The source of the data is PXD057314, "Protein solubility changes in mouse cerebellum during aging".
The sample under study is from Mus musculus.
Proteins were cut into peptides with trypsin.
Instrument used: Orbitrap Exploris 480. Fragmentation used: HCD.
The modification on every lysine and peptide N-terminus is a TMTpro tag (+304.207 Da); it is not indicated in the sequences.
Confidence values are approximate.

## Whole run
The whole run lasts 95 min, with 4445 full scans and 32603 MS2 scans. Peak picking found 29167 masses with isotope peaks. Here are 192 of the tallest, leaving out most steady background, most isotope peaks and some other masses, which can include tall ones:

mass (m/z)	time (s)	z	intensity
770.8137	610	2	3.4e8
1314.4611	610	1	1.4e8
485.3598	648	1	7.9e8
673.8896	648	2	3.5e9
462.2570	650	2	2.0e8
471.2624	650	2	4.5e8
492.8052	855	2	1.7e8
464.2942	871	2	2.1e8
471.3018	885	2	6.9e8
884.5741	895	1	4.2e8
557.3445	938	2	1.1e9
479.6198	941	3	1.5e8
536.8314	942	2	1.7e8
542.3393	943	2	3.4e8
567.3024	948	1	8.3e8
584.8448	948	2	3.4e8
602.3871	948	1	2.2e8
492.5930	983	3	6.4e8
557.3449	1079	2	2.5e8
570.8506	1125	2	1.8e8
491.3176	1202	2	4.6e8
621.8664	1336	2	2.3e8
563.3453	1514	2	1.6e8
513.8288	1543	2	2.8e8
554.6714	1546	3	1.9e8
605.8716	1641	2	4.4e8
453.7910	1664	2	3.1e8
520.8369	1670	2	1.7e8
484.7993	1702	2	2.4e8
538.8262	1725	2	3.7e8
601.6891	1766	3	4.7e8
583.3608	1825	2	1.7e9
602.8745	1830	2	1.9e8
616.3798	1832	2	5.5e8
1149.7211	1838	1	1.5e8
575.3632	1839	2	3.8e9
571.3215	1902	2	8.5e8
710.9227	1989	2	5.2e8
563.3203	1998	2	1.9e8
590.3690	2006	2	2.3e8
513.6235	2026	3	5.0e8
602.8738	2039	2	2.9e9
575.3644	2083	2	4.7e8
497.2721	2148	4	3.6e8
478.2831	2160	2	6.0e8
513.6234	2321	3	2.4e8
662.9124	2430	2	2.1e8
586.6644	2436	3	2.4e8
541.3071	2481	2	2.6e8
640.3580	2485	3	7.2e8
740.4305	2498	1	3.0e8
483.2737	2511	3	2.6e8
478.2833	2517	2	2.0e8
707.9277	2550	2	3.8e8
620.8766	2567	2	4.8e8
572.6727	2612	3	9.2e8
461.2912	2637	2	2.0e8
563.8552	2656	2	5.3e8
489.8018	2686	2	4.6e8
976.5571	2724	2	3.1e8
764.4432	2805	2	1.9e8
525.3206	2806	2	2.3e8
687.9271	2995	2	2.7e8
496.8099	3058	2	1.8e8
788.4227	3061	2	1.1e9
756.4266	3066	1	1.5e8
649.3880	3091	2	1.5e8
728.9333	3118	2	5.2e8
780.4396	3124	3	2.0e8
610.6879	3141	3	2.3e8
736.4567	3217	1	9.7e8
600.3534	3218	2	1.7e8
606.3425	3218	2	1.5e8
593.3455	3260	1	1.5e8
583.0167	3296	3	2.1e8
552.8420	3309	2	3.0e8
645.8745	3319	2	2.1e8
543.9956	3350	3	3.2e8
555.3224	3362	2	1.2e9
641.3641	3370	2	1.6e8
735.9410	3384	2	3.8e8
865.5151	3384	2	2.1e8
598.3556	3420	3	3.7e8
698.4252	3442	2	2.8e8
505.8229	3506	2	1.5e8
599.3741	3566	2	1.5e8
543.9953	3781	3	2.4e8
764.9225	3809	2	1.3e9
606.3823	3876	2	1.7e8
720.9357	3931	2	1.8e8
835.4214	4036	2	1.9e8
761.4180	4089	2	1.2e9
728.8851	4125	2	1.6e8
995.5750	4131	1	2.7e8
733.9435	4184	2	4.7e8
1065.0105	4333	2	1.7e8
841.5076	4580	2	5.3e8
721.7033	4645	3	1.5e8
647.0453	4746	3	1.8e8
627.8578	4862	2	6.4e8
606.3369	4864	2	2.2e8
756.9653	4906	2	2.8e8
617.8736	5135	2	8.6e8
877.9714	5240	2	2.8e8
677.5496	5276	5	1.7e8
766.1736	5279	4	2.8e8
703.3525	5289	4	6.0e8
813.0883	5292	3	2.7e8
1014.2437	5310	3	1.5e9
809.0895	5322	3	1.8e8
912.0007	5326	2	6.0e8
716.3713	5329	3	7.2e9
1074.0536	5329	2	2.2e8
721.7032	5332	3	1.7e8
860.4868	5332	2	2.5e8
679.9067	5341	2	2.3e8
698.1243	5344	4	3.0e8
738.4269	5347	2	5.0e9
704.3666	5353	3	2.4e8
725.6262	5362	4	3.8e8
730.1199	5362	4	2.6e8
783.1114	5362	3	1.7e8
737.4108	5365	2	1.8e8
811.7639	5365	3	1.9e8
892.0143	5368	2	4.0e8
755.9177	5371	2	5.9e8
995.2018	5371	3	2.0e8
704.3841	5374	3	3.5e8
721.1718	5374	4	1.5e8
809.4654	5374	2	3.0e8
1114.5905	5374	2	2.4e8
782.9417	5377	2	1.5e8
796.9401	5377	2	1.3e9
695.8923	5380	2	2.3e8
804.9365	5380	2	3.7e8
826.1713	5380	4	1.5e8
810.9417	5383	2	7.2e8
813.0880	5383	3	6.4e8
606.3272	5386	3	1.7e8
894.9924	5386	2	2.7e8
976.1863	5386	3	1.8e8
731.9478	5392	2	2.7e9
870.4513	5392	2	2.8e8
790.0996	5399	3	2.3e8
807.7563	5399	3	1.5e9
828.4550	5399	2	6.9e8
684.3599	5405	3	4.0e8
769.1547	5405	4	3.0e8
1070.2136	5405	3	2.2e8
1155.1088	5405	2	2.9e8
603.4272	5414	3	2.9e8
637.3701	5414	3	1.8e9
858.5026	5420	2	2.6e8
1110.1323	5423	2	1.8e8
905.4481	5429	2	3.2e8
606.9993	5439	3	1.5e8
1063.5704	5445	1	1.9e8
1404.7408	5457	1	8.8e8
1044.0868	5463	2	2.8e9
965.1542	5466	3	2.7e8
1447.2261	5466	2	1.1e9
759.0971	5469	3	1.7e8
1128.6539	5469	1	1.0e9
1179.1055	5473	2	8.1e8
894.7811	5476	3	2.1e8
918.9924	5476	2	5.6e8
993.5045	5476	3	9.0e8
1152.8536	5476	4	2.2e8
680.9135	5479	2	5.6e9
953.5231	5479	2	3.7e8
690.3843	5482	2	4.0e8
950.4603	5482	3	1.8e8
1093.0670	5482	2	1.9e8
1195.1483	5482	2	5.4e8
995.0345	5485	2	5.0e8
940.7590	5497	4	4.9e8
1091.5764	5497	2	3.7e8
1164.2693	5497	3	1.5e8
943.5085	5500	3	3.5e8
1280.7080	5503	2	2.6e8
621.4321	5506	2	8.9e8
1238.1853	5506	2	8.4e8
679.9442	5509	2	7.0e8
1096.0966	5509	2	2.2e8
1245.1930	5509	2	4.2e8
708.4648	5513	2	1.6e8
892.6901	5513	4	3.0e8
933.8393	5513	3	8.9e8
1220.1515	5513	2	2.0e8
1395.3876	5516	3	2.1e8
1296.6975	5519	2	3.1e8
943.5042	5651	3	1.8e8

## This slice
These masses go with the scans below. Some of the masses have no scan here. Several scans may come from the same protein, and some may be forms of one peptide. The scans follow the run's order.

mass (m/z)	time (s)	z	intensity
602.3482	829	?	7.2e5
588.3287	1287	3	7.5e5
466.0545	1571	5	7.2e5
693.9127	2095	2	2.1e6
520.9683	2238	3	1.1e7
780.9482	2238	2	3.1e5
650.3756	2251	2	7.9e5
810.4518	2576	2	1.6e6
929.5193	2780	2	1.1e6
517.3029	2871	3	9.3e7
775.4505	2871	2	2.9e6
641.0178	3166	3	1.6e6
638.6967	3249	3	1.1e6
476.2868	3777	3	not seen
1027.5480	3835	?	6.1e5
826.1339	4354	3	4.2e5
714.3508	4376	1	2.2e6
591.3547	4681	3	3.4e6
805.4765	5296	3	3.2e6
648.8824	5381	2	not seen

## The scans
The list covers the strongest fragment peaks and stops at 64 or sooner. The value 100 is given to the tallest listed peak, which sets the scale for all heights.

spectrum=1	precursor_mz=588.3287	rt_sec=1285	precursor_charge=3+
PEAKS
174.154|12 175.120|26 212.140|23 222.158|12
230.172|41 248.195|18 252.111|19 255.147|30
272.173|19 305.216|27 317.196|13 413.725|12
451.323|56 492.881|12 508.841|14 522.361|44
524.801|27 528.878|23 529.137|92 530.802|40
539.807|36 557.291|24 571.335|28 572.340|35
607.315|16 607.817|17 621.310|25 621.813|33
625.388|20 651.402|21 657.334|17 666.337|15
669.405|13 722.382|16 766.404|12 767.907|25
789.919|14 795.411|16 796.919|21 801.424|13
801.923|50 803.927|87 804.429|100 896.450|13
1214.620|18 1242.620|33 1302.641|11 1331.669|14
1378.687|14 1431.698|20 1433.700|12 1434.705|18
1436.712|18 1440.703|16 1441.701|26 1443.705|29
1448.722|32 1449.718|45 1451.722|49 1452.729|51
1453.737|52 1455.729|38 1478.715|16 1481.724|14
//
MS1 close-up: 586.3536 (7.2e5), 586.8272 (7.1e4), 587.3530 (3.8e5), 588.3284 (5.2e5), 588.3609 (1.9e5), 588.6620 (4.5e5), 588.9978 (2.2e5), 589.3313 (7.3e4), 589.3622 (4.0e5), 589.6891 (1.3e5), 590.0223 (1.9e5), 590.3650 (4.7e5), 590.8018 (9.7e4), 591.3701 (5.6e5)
Assigned peaks: 451.32 (y(1) +K), 522.36 (y(2) +A), 651.40 (y(3) +E), 413.73 (b(4)++), 621.31 (b(8)++), 722.38 (b(3)-NH3), 896.45 (b(5)-NH3), 305.22 (cleaved tag), 621.81 (b(8)++ isotope)
Proposed sequence: YRDSSAQEAK (prob. 90%)

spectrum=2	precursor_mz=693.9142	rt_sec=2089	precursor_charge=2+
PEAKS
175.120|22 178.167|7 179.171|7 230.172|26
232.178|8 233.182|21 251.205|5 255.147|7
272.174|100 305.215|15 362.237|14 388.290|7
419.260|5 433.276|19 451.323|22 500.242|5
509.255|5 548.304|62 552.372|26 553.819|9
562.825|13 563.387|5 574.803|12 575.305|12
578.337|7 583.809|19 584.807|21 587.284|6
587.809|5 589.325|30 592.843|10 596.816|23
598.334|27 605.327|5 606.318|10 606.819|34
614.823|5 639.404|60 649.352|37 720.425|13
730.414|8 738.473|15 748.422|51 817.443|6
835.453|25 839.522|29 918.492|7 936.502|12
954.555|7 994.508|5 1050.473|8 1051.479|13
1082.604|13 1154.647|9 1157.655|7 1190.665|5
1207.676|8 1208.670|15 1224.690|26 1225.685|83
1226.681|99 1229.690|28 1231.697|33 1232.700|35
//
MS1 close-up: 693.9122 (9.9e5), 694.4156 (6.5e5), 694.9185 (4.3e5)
Assigned peaks: 451.32 (y(1) +K), 552.37 (y(2) +T), 639.40 (y(3) +S), 738.47 (y(4) +V), 839.52 (y(5) +T), 954.56 (y(6) +D), 362.24 (b(1) +G), 433.28 (b(2) +A), 548.30 (b(3) +D), 649.35 (b(4) +T), 748.42 (b(5) +V), 835.45 (b(6) +S), 936.50 (b(7) +T), 730.41 (b(5)-H2O), 817.44 (b(6)-H2O), 918.49 (b(7)-H2O), 720.43 (a(5)), 305.22 (cleaved tag)
Proposed sequence: GADTVSTK (prob. 99%)

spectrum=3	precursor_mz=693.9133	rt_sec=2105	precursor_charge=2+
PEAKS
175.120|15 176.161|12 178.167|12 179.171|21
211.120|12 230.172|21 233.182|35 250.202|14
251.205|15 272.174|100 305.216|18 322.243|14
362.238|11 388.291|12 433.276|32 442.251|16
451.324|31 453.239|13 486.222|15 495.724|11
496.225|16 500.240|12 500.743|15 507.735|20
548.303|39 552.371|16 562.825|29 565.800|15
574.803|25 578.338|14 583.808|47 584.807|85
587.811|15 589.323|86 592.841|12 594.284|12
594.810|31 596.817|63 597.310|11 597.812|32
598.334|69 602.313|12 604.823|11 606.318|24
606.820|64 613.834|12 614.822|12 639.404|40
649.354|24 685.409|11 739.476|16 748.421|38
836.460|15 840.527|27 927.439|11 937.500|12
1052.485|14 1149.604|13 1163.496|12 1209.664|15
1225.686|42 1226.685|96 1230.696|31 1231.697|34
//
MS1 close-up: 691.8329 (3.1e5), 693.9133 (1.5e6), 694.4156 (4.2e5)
The same precursor as scan 2 and at about the same time. The peaks in common include that scan's b(1), b(2), b(3), b(4), b(5), y(1), y(2) and y(3).
Assigned peaks: 451.32 (y(1) +K), 552.37 (y(2) +T), 639.40 (y(3) +S), 362.24 (b(1) +G), 433.28 (b(2) +A), 548.30 (b(3) +D), 649.35 (b(4) +T), 748.42 (b(5) +V), 305.22 (cleaved tag)
Proposed sequence: GADTVSTK (prob. 90%)

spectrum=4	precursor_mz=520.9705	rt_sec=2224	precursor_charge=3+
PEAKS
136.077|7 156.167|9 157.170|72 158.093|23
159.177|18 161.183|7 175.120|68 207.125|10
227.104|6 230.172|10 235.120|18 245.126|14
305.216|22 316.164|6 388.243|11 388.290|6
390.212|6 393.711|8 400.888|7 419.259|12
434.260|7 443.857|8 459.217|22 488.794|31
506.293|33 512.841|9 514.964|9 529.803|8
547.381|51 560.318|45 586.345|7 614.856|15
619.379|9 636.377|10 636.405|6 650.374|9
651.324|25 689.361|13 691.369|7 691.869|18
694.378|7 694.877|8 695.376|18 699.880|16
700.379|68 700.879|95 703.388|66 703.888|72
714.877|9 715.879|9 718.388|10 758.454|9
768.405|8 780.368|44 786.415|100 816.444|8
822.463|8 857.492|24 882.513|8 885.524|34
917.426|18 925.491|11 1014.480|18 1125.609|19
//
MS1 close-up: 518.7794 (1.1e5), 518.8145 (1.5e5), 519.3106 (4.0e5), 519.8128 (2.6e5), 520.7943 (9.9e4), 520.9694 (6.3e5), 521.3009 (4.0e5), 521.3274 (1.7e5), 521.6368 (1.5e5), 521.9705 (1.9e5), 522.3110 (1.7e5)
Assigned peaks: 175.12 (y(1) +R), 390.21 (y(4) +GAS), 560.32 (y(6) +GL), 689.36 (y(7) +E), 786.42 (y(8) +P), 393.71 (y(8)++), 419.26 (b(1) +N), 506.29 (b(2) +S), 619.38 (b(3) +L), 388.24 (b(4)++ +R), 529.80 (b(7)++ +PEG), 586.35 (b(8)++ +L), 614.86 (b(9)++ +G), 650.37 (b(10)++ +A), 158.09 (y(1)-NH3), 245.13 (y(2)-NH3), 316.16 (y(3)-NH3), 768.41 (y(8)-H2O), 925.49 (y(9)-NH3), 1125.61 (y(11)-NH3), 758.45 (b(4)-NH3), 514.96 (p-H2O+++), 305.22 (cleaved tag)
Proposed sequence: NSLRPEGLGASR (prob. 90%)

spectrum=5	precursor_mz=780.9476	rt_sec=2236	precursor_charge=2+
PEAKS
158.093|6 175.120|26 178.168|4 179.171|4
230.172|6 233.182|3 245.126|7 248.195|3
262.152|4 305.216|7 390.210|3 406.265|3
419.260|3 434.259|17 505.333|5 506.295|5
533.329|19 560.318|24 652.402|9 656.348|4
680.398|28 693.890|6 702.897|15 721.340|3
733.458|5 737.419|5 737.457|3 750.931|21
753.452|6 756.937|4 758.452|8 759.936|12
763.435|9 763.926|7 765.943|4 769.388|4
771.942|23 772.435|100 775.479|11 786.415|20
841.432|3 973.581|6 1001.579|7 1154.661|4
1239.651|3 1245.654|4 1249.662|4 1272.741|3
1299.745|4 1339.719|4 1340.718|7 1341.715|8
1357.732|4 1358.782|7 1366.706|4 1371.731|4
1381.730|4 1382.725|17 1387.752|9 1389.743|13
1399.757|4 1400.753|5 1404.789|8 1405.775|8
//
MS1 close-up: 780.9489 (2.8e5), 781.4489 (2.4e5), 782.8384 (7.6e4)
Same neutral mass as scan 4, at another charge and at about the same time. The peaks in common include that scan's b(1), b(2), y(1), y(4), y(6) and y(8).
Assigned peaks: 175.12 (y(1) +R), 262.15 (y(2) +S), 390.21 (y(4) +GA), 560.32 (y(6) +GL), 786.42 (y(8) +PE), 419.26 (b(1) +N), 506.30 (b(2) +S), 775.48 (b(4) +LR), 1001.58 (b(6) +PE), 1299.75 (b(10)), 693.89 (b(11)++ +S), 158.09 (y(1)-NH3), 245.13 (y(2)-NH3), 769.39 (y(8)-NH3), 758.45 (b(4)-NH3), 1154.66 (b(8)-NH3), 973.58 (a(6)), 771.94 (p-H2O++), 772.44 (p-NH3++), 305.22 (cleaved tag)
Proposed sequence: NSLRPEGLGASR (prob. 99%)

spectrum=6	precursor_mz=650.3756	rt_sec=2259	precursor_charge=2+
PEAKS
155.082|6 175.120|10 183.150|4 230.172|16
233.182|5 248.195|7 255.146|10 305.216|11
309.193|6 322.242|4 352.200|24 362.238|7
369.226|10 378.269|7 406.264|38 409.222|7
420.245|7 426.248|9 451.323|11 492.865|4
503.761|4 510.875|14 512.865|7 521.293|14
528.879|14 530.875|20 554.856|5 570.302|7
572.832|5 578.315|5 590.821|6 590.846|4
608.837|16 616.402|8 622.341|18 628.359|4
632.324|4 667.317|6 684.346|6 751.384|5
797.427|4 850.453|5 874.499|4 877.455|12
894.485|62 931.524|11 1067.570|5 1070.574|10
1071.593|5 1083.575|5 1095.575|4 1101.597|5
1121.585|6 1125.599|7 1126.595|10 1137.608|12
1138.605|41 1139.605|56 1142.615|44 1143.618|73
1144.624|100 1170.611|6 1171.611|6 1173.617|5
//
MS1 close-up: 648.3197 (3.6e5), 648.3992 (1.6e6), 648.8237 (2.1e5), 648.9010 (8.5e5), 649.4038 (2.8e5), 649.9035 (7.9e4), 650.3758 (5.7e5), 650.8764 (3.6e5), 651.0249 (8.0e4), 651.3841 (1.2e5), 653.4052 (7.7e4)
Assigned peaks: 175.12 (y(1) +R), 369.23 (y(3) +PP), 426.25 (y(4) +G), 570.30 (y(6) +GS), 684.35 (y(7) +N), 797.43 (y(8) +L), 894.49 (y(9) +P), 406.26 (b(1) +T), 616.40 (b(3) +PL), 874.50 (b(6) +NGS), 931.52 (b(7) +G), 255.15 (y(2)-NH3), 352.20 (y(3)-NH3), 409.22 (y(4)-NH3), 667.32 (y(7)-NH3), 877.46 (y(9)-NH3), 378.27 (a(1)), 305.22 (cleaved tag)
Proposed sequence: TPLNGSGPPR (prob. 99%)

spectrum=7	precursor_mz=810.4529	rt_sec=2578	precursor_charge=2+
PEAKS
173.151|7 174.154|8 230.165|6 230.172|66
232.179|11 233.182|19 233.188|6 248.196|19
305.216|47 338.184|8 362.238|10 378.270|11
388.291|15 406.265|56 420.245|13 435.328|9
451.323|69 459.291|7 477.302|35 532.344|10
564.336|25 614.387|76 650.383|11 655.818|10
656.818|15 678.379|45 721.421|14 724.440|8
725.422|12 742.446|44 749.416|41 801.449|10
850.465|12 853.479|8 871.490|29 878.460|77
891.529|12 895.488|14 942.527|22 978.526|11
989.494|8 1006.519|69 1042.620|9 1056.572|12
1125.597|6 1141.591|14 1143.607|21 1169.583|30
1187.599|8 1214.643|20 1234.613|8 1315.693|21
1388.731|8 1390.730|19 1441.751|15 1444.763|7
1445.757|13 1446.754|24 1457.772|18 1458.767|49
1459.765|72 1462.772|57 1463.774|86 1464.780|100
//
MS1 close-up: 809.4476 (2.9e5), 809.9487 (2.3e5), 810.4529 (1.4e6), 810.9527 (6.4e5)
Assigned peaks: 451.32 (y(1) +K), 614.39 (y(2) +Y), 742.45 (y(3) +Q), 871.49 (y(4) +E), 942.53 (y(5) +A), 1056.57 (y(6) +N), 1143.61 (y(7) +S), 1214.64 (y(8) +A), 406.27 (b(1) +T), 477.30 (b(2) +A), 564.34 (b(3) +S), 678.38 (b(4) +N), 749.42 (b(5) +A), 878.46 (b(6) +E), 1006.52 (b(7) +Q), 1169.58 (b(8) +Y), 724.44 (y(3)-H2O), 725.42 (y(3)-NH3), 853.48 (y(4)-H2O), 1125.60 (y(7)-H2O), 459.29 (b(2)-H2O), 989.49 (b(7)-NH3), 378.27 (a(1)), 650.38 (a(4)), 721.42 (a(5)), 850.47 (a(6)), 978.53 (a(7)), 1141.59 (a(8)), 801.45 (p-H2O++), 305.22 (cleaved tag)
Proposed sequence: TASNAEQYK (prob. 99%)

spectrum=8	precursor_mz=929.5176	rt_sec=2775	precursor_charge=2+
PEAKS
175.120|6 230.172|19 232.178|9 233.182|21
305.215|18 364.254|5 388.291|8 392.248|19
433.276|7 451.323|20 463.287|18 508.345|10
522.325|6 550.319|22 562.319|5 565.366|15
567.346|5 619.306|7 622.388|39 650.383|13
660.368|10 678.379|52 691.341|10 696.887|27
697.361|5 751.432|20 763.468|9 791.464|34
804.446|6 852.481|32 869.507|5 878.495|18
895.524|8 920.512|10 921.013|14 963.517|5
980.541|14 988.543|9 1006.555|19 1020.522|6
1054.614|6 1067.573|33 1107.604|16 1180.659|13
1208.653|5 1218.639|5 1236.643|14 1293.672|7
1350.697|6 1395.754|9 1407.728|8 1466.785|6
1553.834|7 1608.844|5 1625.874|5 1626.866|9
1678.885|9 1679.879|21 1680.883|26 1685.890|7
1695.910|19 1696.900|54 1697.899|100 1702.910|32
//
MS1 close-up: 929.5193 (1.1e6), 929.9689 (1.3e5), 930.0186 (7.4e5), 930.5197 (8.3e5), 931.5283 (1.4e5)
Assigned peaks: 451.32 (y(1) +K), 508.35 (y(2) +G), 565.37 (y(3) +G), 622.39 (y(4) +G), 751.43 (y(5) +E), 852.48 (y(6) +T), 980.54 (y(7) +Q), 1067.57 (y(8) +S), 1180.66 (y(9) +L), 1395.75 (y(11) +SQ), 1466.79 (y(12) +A), 392.25 (b(1) +S), 463.29 (b(2) +A), 550.32 (b(3) +S), 678.38 (b(4) +Q), 791.46 (b(5) +L), 878.50 (b(6) +S), 1006.56 (b(7) +Q), 1107.60 (b(8) +T), 1236.64 (b(9) +E), 1293.67 (b(10) +G), 1350.70 (b(11) +G), 963.52 (y(7)-NH3), 660.37 (b(4)-H2O), 988.54 (b(7)-H2O), 1218.64 (b(9)-H2O), 364.25 (a(1)), 522.33 (a(3)), 650.38 (a(4)), 763.47 (a(5)), 1208.65 (a(9)), 920.51 (p-H2O++), 921.01 (p-NH3++), 305.22 (cleaved tag)
Proposed sequence: SASQLSQTEGGGK (prob. 99%)

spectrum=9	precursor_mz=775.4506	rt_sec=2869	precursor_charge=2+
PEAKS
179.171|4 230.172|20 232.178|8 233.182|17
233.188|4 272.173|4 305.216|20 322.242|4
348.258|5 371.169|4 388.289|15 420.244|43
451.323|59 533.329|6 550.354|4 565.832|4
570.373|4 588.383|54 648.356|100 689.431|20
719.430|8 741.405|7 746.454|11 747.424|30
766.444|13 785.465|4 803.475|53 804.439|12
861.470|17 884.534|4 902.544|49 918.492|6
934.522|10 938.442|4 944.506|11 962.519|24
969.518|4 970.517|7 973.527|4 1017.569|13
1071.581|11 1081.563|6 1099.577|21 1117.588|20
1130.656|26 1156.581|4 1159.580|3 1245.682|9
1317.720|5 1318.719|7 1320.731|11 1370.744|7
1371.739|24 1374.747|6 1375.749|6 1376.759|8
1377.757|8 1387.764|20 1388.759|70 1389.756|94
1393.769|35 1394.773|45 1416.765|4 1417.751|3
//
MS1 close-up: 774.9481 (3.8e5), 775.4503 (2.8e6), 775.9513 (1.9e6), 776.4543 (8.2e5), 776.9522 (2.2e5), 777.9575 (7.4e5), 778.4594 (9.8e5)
Assigned peaks: 451.32 (y(1) +K), 588.38 (y(2) +H), 689.43 (y(3) +T), 746.45 (y(4) +G), 803.48 (y(5) +G), 902.54 (y(6) +V), 1017.57 (y(7) +D), 1130.66 (y(8) +L), 565.83 (y(8)++), 420.24 (b(1) +D), 533.33 (b(2) +L), 648.36 (b(3) +D), 747.42 (b(4) +V), 861.47 (b(6) +GG), 962.52 (b(7) +T), 1099.58 (b(8) +H), 570.37 (y(2)-H2O), 785.47 (y(5)-H2O), 884.53 (y(6)-H2O), 944.51 (b(7)-H2O), 1081.56 (b(8)-H2O), 719.43 (a(4)), 934.52 (a(7)), 1071.58 (a(8)), 766.44 (p-H2O++), 305.22 (cleaved tag)
Proposed sequence: DLDVGGTHK (prob. 99%)

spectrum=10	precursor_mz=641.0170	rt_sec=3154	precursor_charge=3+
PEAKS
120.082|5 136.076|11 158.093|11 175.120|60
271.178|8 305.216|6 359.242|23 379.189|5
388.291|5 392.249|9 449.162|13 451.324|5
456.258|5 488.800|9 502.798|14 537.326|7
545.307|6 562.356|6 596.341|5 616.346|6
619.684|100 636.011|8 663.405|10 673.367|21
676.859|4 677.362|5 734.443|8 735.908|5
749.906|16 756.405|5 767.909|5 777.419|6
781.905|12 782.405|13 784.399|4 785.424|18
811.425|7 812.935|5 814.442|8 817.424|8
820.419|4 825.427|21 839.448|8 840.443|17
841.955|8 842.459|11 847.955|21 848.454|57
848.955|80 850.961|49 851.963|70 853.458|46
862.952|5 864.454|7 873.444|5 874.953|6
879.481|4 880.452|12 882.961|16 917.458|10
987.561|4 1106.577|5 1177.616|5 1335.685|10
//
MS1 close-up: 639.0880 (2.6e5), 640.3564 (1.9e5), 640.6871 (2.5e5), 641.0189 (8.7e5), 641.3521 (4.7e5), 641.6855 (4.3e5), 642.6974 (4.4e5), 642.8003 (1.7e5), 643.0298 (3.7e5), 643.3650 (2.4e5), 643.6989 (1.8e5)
Assigned peaks: 175.12 (y(1) +R), 359.24 (y(3) +AL), 545.31 (y(5) +GE), 616.35 (y(6) +A), 673.37 (y(7) +G), 917.46 (y(9) +PM[Oxidation]), 392.25 (b(1) +S), 562.36 (b(3) +IG), 663.41 (b(4) +T), 734.44 (b(5) +A), 502.80 (b(7)++ +NR), 781.91 (b(13)++), 817.42 (b(14)++ +A), 158.09 (y(1)-NH3), 271.18 (y(2)-NH3), 756.41 (y(8)-CH4SO), 853.46 (y(9)-CH4SO), 987.56 (b(7)-NH3), 619.68 (p-CH4SO+++), 305.22 (cleaved tag), 782.41 (b(13)++ isotope)
Proposed sequence: SIGTANRPM[Oxidation]GAGEALR (prob. 99%)

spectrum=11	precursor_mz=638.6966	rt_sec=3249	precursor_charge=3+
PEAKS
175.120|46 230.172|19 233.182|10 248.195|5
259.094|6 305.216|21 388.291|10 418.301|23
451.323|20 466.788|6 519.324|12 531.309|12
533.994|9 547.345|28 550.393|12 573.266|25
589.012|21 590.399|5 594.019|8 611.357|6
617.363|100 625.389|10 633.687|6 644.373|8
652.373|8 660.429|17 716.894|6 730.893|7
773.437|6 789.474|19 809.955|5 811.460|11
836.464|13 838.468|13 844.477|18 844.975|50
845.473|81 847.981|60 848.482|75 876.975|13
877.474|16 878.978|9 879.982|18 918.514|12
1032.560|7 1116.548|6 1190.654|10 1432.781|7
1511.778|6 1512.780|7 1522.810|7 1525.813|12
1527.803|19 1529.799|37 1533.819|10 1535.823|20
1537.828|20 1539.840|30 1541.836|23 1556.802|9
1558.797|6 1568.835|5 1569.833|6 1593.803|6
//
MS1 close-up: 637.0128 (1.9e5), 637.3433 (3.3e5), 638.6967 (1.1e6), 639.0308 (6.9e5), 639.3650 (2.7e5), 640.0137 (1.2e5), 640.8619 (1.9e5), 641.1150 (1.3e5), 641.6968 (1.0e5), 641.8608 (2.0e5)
Assigned peaks: 175.12 (y(1) +R), 418.30 (b(1) +L), 547.35 (b(2) +E), 660.43 (b(3) +L), 789.47 (b(4) +E), 918.51 (b(5) +E), 1032.56 (b(6) +N), 590.40 (y(2)-NH3), 1190.65 (y(7)-CH4SO), 1432.78 (y(9)-CH4SO), 617.36 (p-CH4SO+++), 305.22 (cleaved tag)
Proposed sequence: LELEENQM[Oxidation]KR (prob. 90%)

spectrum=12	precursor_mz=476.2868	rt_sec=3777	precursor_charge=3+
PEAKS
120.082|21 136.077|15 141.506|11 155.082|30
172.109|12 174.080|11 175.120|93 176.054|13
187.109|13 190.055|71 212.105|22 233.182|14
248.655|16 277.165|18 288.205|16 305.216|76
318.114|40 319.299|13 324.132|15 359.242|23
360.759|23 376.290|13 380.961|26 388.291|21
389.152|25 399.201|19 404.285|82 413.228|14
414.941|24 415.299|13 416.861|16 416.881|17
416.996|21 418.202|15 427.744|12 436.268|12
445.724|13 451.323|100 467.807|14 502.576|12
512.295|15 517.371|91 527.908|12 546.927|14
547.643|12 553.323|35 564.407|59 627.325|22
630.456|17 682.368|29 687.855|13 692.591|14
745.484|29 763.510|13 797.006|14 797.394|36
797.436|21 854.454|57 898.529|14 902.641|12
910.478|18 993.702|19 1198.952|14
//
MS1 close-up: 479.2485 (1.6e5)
Assigned peaks: 175.12 (y(1) +R), 288.21 (y(2) +I), 359.24 (y(3) +A), 248.66 (y(4)++ +H), 553.32 (y(5) +G), 277.17 (y(5)++), 682.37 (y(6) +E), 797.39 (y(7) +D), 399.20 (y(7)++), 910.48 (y(8) +L), 404.29 (b(1) +V), 517.37 (b(2) +I), 630.46 (b(3) +L), 745.48 (b(4) +D), 376.29 (a(1)), 324.13 (int. EGH), 305.22 (cleaved tag)
Proposed sequence: VILDEGHAIR (prob. 99%)

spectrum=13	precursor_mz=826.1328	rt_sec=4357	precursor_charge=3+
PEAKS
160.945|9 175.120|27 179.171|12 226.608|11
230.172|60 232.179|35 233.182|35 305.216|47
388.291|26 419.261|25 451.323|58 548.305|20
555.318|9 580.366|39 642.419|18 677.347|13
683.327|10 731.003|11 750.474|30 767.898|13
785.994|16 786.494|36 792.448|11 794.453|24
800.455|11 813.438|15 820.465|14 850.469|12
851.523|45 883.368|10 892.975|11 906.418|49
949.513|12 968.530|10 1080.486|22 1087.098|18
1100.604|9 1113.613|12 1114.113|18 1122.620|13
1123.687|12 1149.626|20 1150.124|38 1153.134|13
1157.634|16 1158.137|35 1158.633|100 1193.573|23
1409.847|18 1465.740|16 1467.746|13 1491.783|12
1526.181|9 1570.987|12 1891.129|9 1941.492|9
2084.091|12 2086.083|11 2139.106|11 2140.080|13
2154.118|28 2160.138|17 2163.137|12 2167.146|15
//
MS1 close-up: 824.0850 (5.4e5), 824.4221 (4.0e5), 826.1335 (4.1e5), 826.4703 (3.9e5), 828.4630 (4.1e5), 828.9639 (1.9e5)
Assigned peaks: 451.32 (y(1) +K), 580.37 (y(2) +E), 750.47 (y(4) +GL), 851.52 (y(5) +T), 642.42 (y(6)++ +K), 1570.99 (y(9) +SSL), 785.99 (y(9)++), 419.26 (b(1) +N), 548.31 (b(2) +E), 677.35 (b(3) +E), 906.42 (b(5) +ND), 1080.49 (b(7) +SS), 1193.57 (b(8) +L), 813.44 (b(9)++ +K), 820.47 (p-NH3+++), 305.22 (cleaved tag)
Proposed sequence: NEENDSSLKTGLEK (prob. 99%)

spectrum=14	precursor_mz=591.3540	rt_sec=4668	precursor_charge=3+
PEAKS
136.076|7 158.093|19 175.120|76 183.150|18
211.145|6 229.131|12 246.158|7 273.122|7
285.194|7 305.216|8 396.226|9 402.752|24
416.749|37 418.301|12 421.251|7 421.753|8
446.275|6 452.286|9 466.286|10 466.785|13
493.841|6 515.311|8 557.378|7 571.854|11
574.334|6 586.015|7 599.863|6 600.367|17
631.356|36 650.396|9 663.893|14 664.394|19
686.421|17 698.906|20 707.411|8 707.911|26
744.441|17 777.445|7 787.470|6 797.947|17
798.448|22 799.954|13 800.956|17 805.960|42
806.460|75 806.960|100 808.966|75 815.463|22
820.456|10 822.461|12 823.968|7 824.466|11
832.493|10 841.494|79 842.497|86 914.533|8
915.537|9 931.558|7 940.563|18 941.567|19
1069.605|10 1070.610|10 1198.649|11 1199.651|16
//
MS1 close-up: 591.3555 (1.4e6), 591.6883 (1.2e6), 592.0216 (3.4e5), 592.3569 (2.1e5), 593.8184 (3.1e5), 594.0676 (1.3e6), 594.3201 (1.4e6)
Assigned peaks: 175.12 (y(1) +R), 246.16 (y(2) +A), 446.28 (y(4) +SI), 574.33 (y(5) +Q), 631.36 (y(6) +G), 744.44 (y(7) +L), 841.49 (y(8) +P), 421.25 (y(8)++), 940.56 (y(9) +V), 1069.61 (y(10) +E), 1198.65 (y(11) +E), 418.30 (b(1) +L), 832.49 (b(4) +REE), 416.75 (b(4)++), 931.56 (b(5) +V), 466.29 (b(5)++), 599.86 (b(8)++ +PLG), 663.89 (b(9)++ +Q), 707.41 (b(10)++ +S), 158.09 (y(1)-NH3), 229.13 (y(2)-NH3), 824.47 (y(8)-NH3), 557.38 (b(2)-NH3), 686.42 (b(3)-NH3), 815.46 (b(4)-NH3), 914.53 (b(5)-NH3), 273.12 (int. GQS), 396.23 (int. PLGQ), 305.22 (cleaved tag), 421.75 (y(8)++ isotope), 664.39 (b(9)++ isotope), 915.54 (b(5)-NH3 isotope), 941.57 (y(9) isotope), 1070.61 (y(10) isotope)
Proposed sequence: LREEVPLGQSIAR (prob. 99%)

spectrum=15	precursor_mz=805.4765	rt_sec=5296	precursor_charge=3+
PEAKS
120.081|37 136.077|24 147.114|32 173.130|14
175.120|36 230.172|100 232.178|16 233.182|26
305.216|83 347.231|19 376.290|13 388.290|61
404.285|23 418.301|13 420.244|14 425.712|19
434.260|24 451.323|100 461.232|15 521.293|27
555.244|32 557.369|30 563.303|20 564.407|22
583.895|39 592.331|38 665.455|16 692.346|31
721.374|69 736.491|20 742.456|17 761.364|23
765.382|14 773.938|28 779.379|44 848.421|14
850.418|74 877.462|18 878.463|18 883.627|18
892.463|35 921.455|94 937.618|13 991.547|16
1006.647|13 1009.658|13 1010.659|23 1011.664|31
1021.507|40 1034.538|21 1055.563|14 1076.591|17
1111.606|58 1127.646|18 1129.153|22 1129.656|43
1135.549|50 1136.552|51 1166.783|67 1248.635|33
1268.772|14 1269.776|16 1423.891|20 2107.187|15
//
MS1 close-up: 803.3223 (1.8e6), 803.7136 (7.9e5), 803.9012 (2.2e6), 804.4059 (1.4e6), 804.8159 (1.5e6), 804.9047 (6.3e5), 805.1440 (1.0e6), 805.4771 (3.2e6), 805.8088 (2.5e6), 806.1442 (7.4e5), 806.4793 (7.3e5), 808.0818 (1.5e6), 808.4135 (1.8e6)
Assigned peaks: 451.32 (y(1) +K), 883.63 (y(2) +K), 1166.78 (y(5) +PSV), 583.90 (y(5)++), 434.26 (b(1) +E), 563.30 (b(2) +E), 692.35 (b(3) +E), 779.38 (b(4) +S), 892.46 (b(5) +L), 1021.51 (b(6) +E), 1135.55 (b(7) +N), 1248.64 (b(8) +I), 761.36 (b(4)-H2O), 305.22 (cleaved tag), 1136.55 (b(7) isotope)
Proposed sequence: EEESLENIPSVKK (prob. 99%)

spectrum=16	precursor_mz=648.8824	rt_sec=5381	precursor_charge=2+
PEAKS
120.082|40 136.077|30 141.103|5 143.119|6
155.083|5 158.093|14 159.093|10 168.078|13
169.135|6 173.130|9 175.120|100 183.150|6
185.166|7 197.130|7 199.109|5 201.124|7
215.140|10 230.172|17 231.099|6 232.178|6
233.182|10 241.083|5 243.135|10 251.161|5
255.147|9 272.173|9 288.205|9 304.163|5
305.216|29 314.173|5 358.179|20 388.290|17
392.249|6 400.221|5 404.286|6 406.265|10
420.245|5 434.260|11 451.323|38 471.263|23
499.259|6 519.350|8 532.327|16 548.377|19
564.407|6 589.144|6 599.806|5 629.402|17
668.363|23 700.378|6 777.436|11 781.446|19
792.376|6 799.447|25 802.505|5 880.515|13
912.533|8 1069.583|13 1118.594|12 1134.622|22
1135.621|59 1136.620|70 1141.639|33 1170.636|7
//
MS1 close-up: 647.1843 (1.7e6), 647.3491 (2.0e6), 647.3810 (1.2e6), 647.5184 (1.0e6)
Assigned peaks: 175.12 (y(1) +R), 304.16 (y(2) +E), 629.40 (y(5) +LVL), 668.36 (b(3) +YAE), 781.45 (b(4) +L), 880.52 (b(5) +V), 158.09 (y(1)-NH3), 400.22 (y(3)-NH3), 314.17 (int. AEL), 136.08 (immonium Y), 305.22 (cleaved tag)
Proposed sequence: YAELVLER (prob. 98%)

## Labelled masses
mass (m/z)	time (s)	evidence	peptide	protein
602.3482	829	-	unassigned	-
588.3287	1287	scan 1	YRDSSAQEAK	Cracdl
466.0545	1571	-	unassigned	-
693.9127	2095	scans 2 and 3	GADTVSTK	Rims2
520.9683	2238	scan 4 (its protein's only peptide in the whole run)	NSLRPEGLGASR	Mrs2 (rests on one peptide)
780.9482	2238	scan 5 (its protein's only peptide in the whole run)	NSLRPEGLGASR	Mrs2 (rests on one peptide)
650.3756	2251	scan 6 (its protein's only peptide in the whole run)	TPLNGSGPPR	Eml2 (rests on one peptide)
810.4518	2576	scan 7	TASNAEQYK	Afap1
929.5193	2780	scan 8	SASQLSQTEGGGK	Rims2
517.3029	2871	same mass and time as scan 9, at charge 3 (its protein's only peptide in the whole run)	DLDVGGTHK	Dnajb2 (rests on one peptide)
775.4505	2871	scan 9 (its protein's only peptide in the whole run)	DLDVGGTHK	Dnajb2 (rests on one peptide)
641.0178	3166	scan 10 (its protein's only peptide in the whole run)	SIGTANRPM[Oxidation]GAGEALR	Ilf3 (rests on one peptide)
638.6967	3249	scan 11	LELEENQM[Oxidation]KR	Abcf2
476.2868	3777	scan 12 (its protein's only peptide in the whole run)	VILDEGHAIR	Hltf (rests on one peptide)
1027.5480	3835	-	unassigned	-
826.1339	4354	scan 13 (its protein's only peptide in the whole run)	NEENDSSLKTGLEK	Pwwp2a (rests on one peptide)
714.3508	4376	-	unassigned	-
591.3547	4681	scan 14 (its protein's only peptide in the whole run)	LREEVPLGQSIAR	Rnf31 (rests on one peptide)
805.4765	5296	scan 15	EEESLENIPSVKK	Rab3gap1
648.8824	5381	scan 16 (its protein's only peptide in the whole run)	YAELVLER	Pcdhgc3 (rests on one peptide)

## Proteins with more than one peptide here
- Scans 2, 3 and 8: 2 peptides of Regulating synaptic membrane exocytosis protein 2 (Rims2, Q9EQZ7). These scans cover residues 1164-1171 and 1285-1297 of its 1530 residues.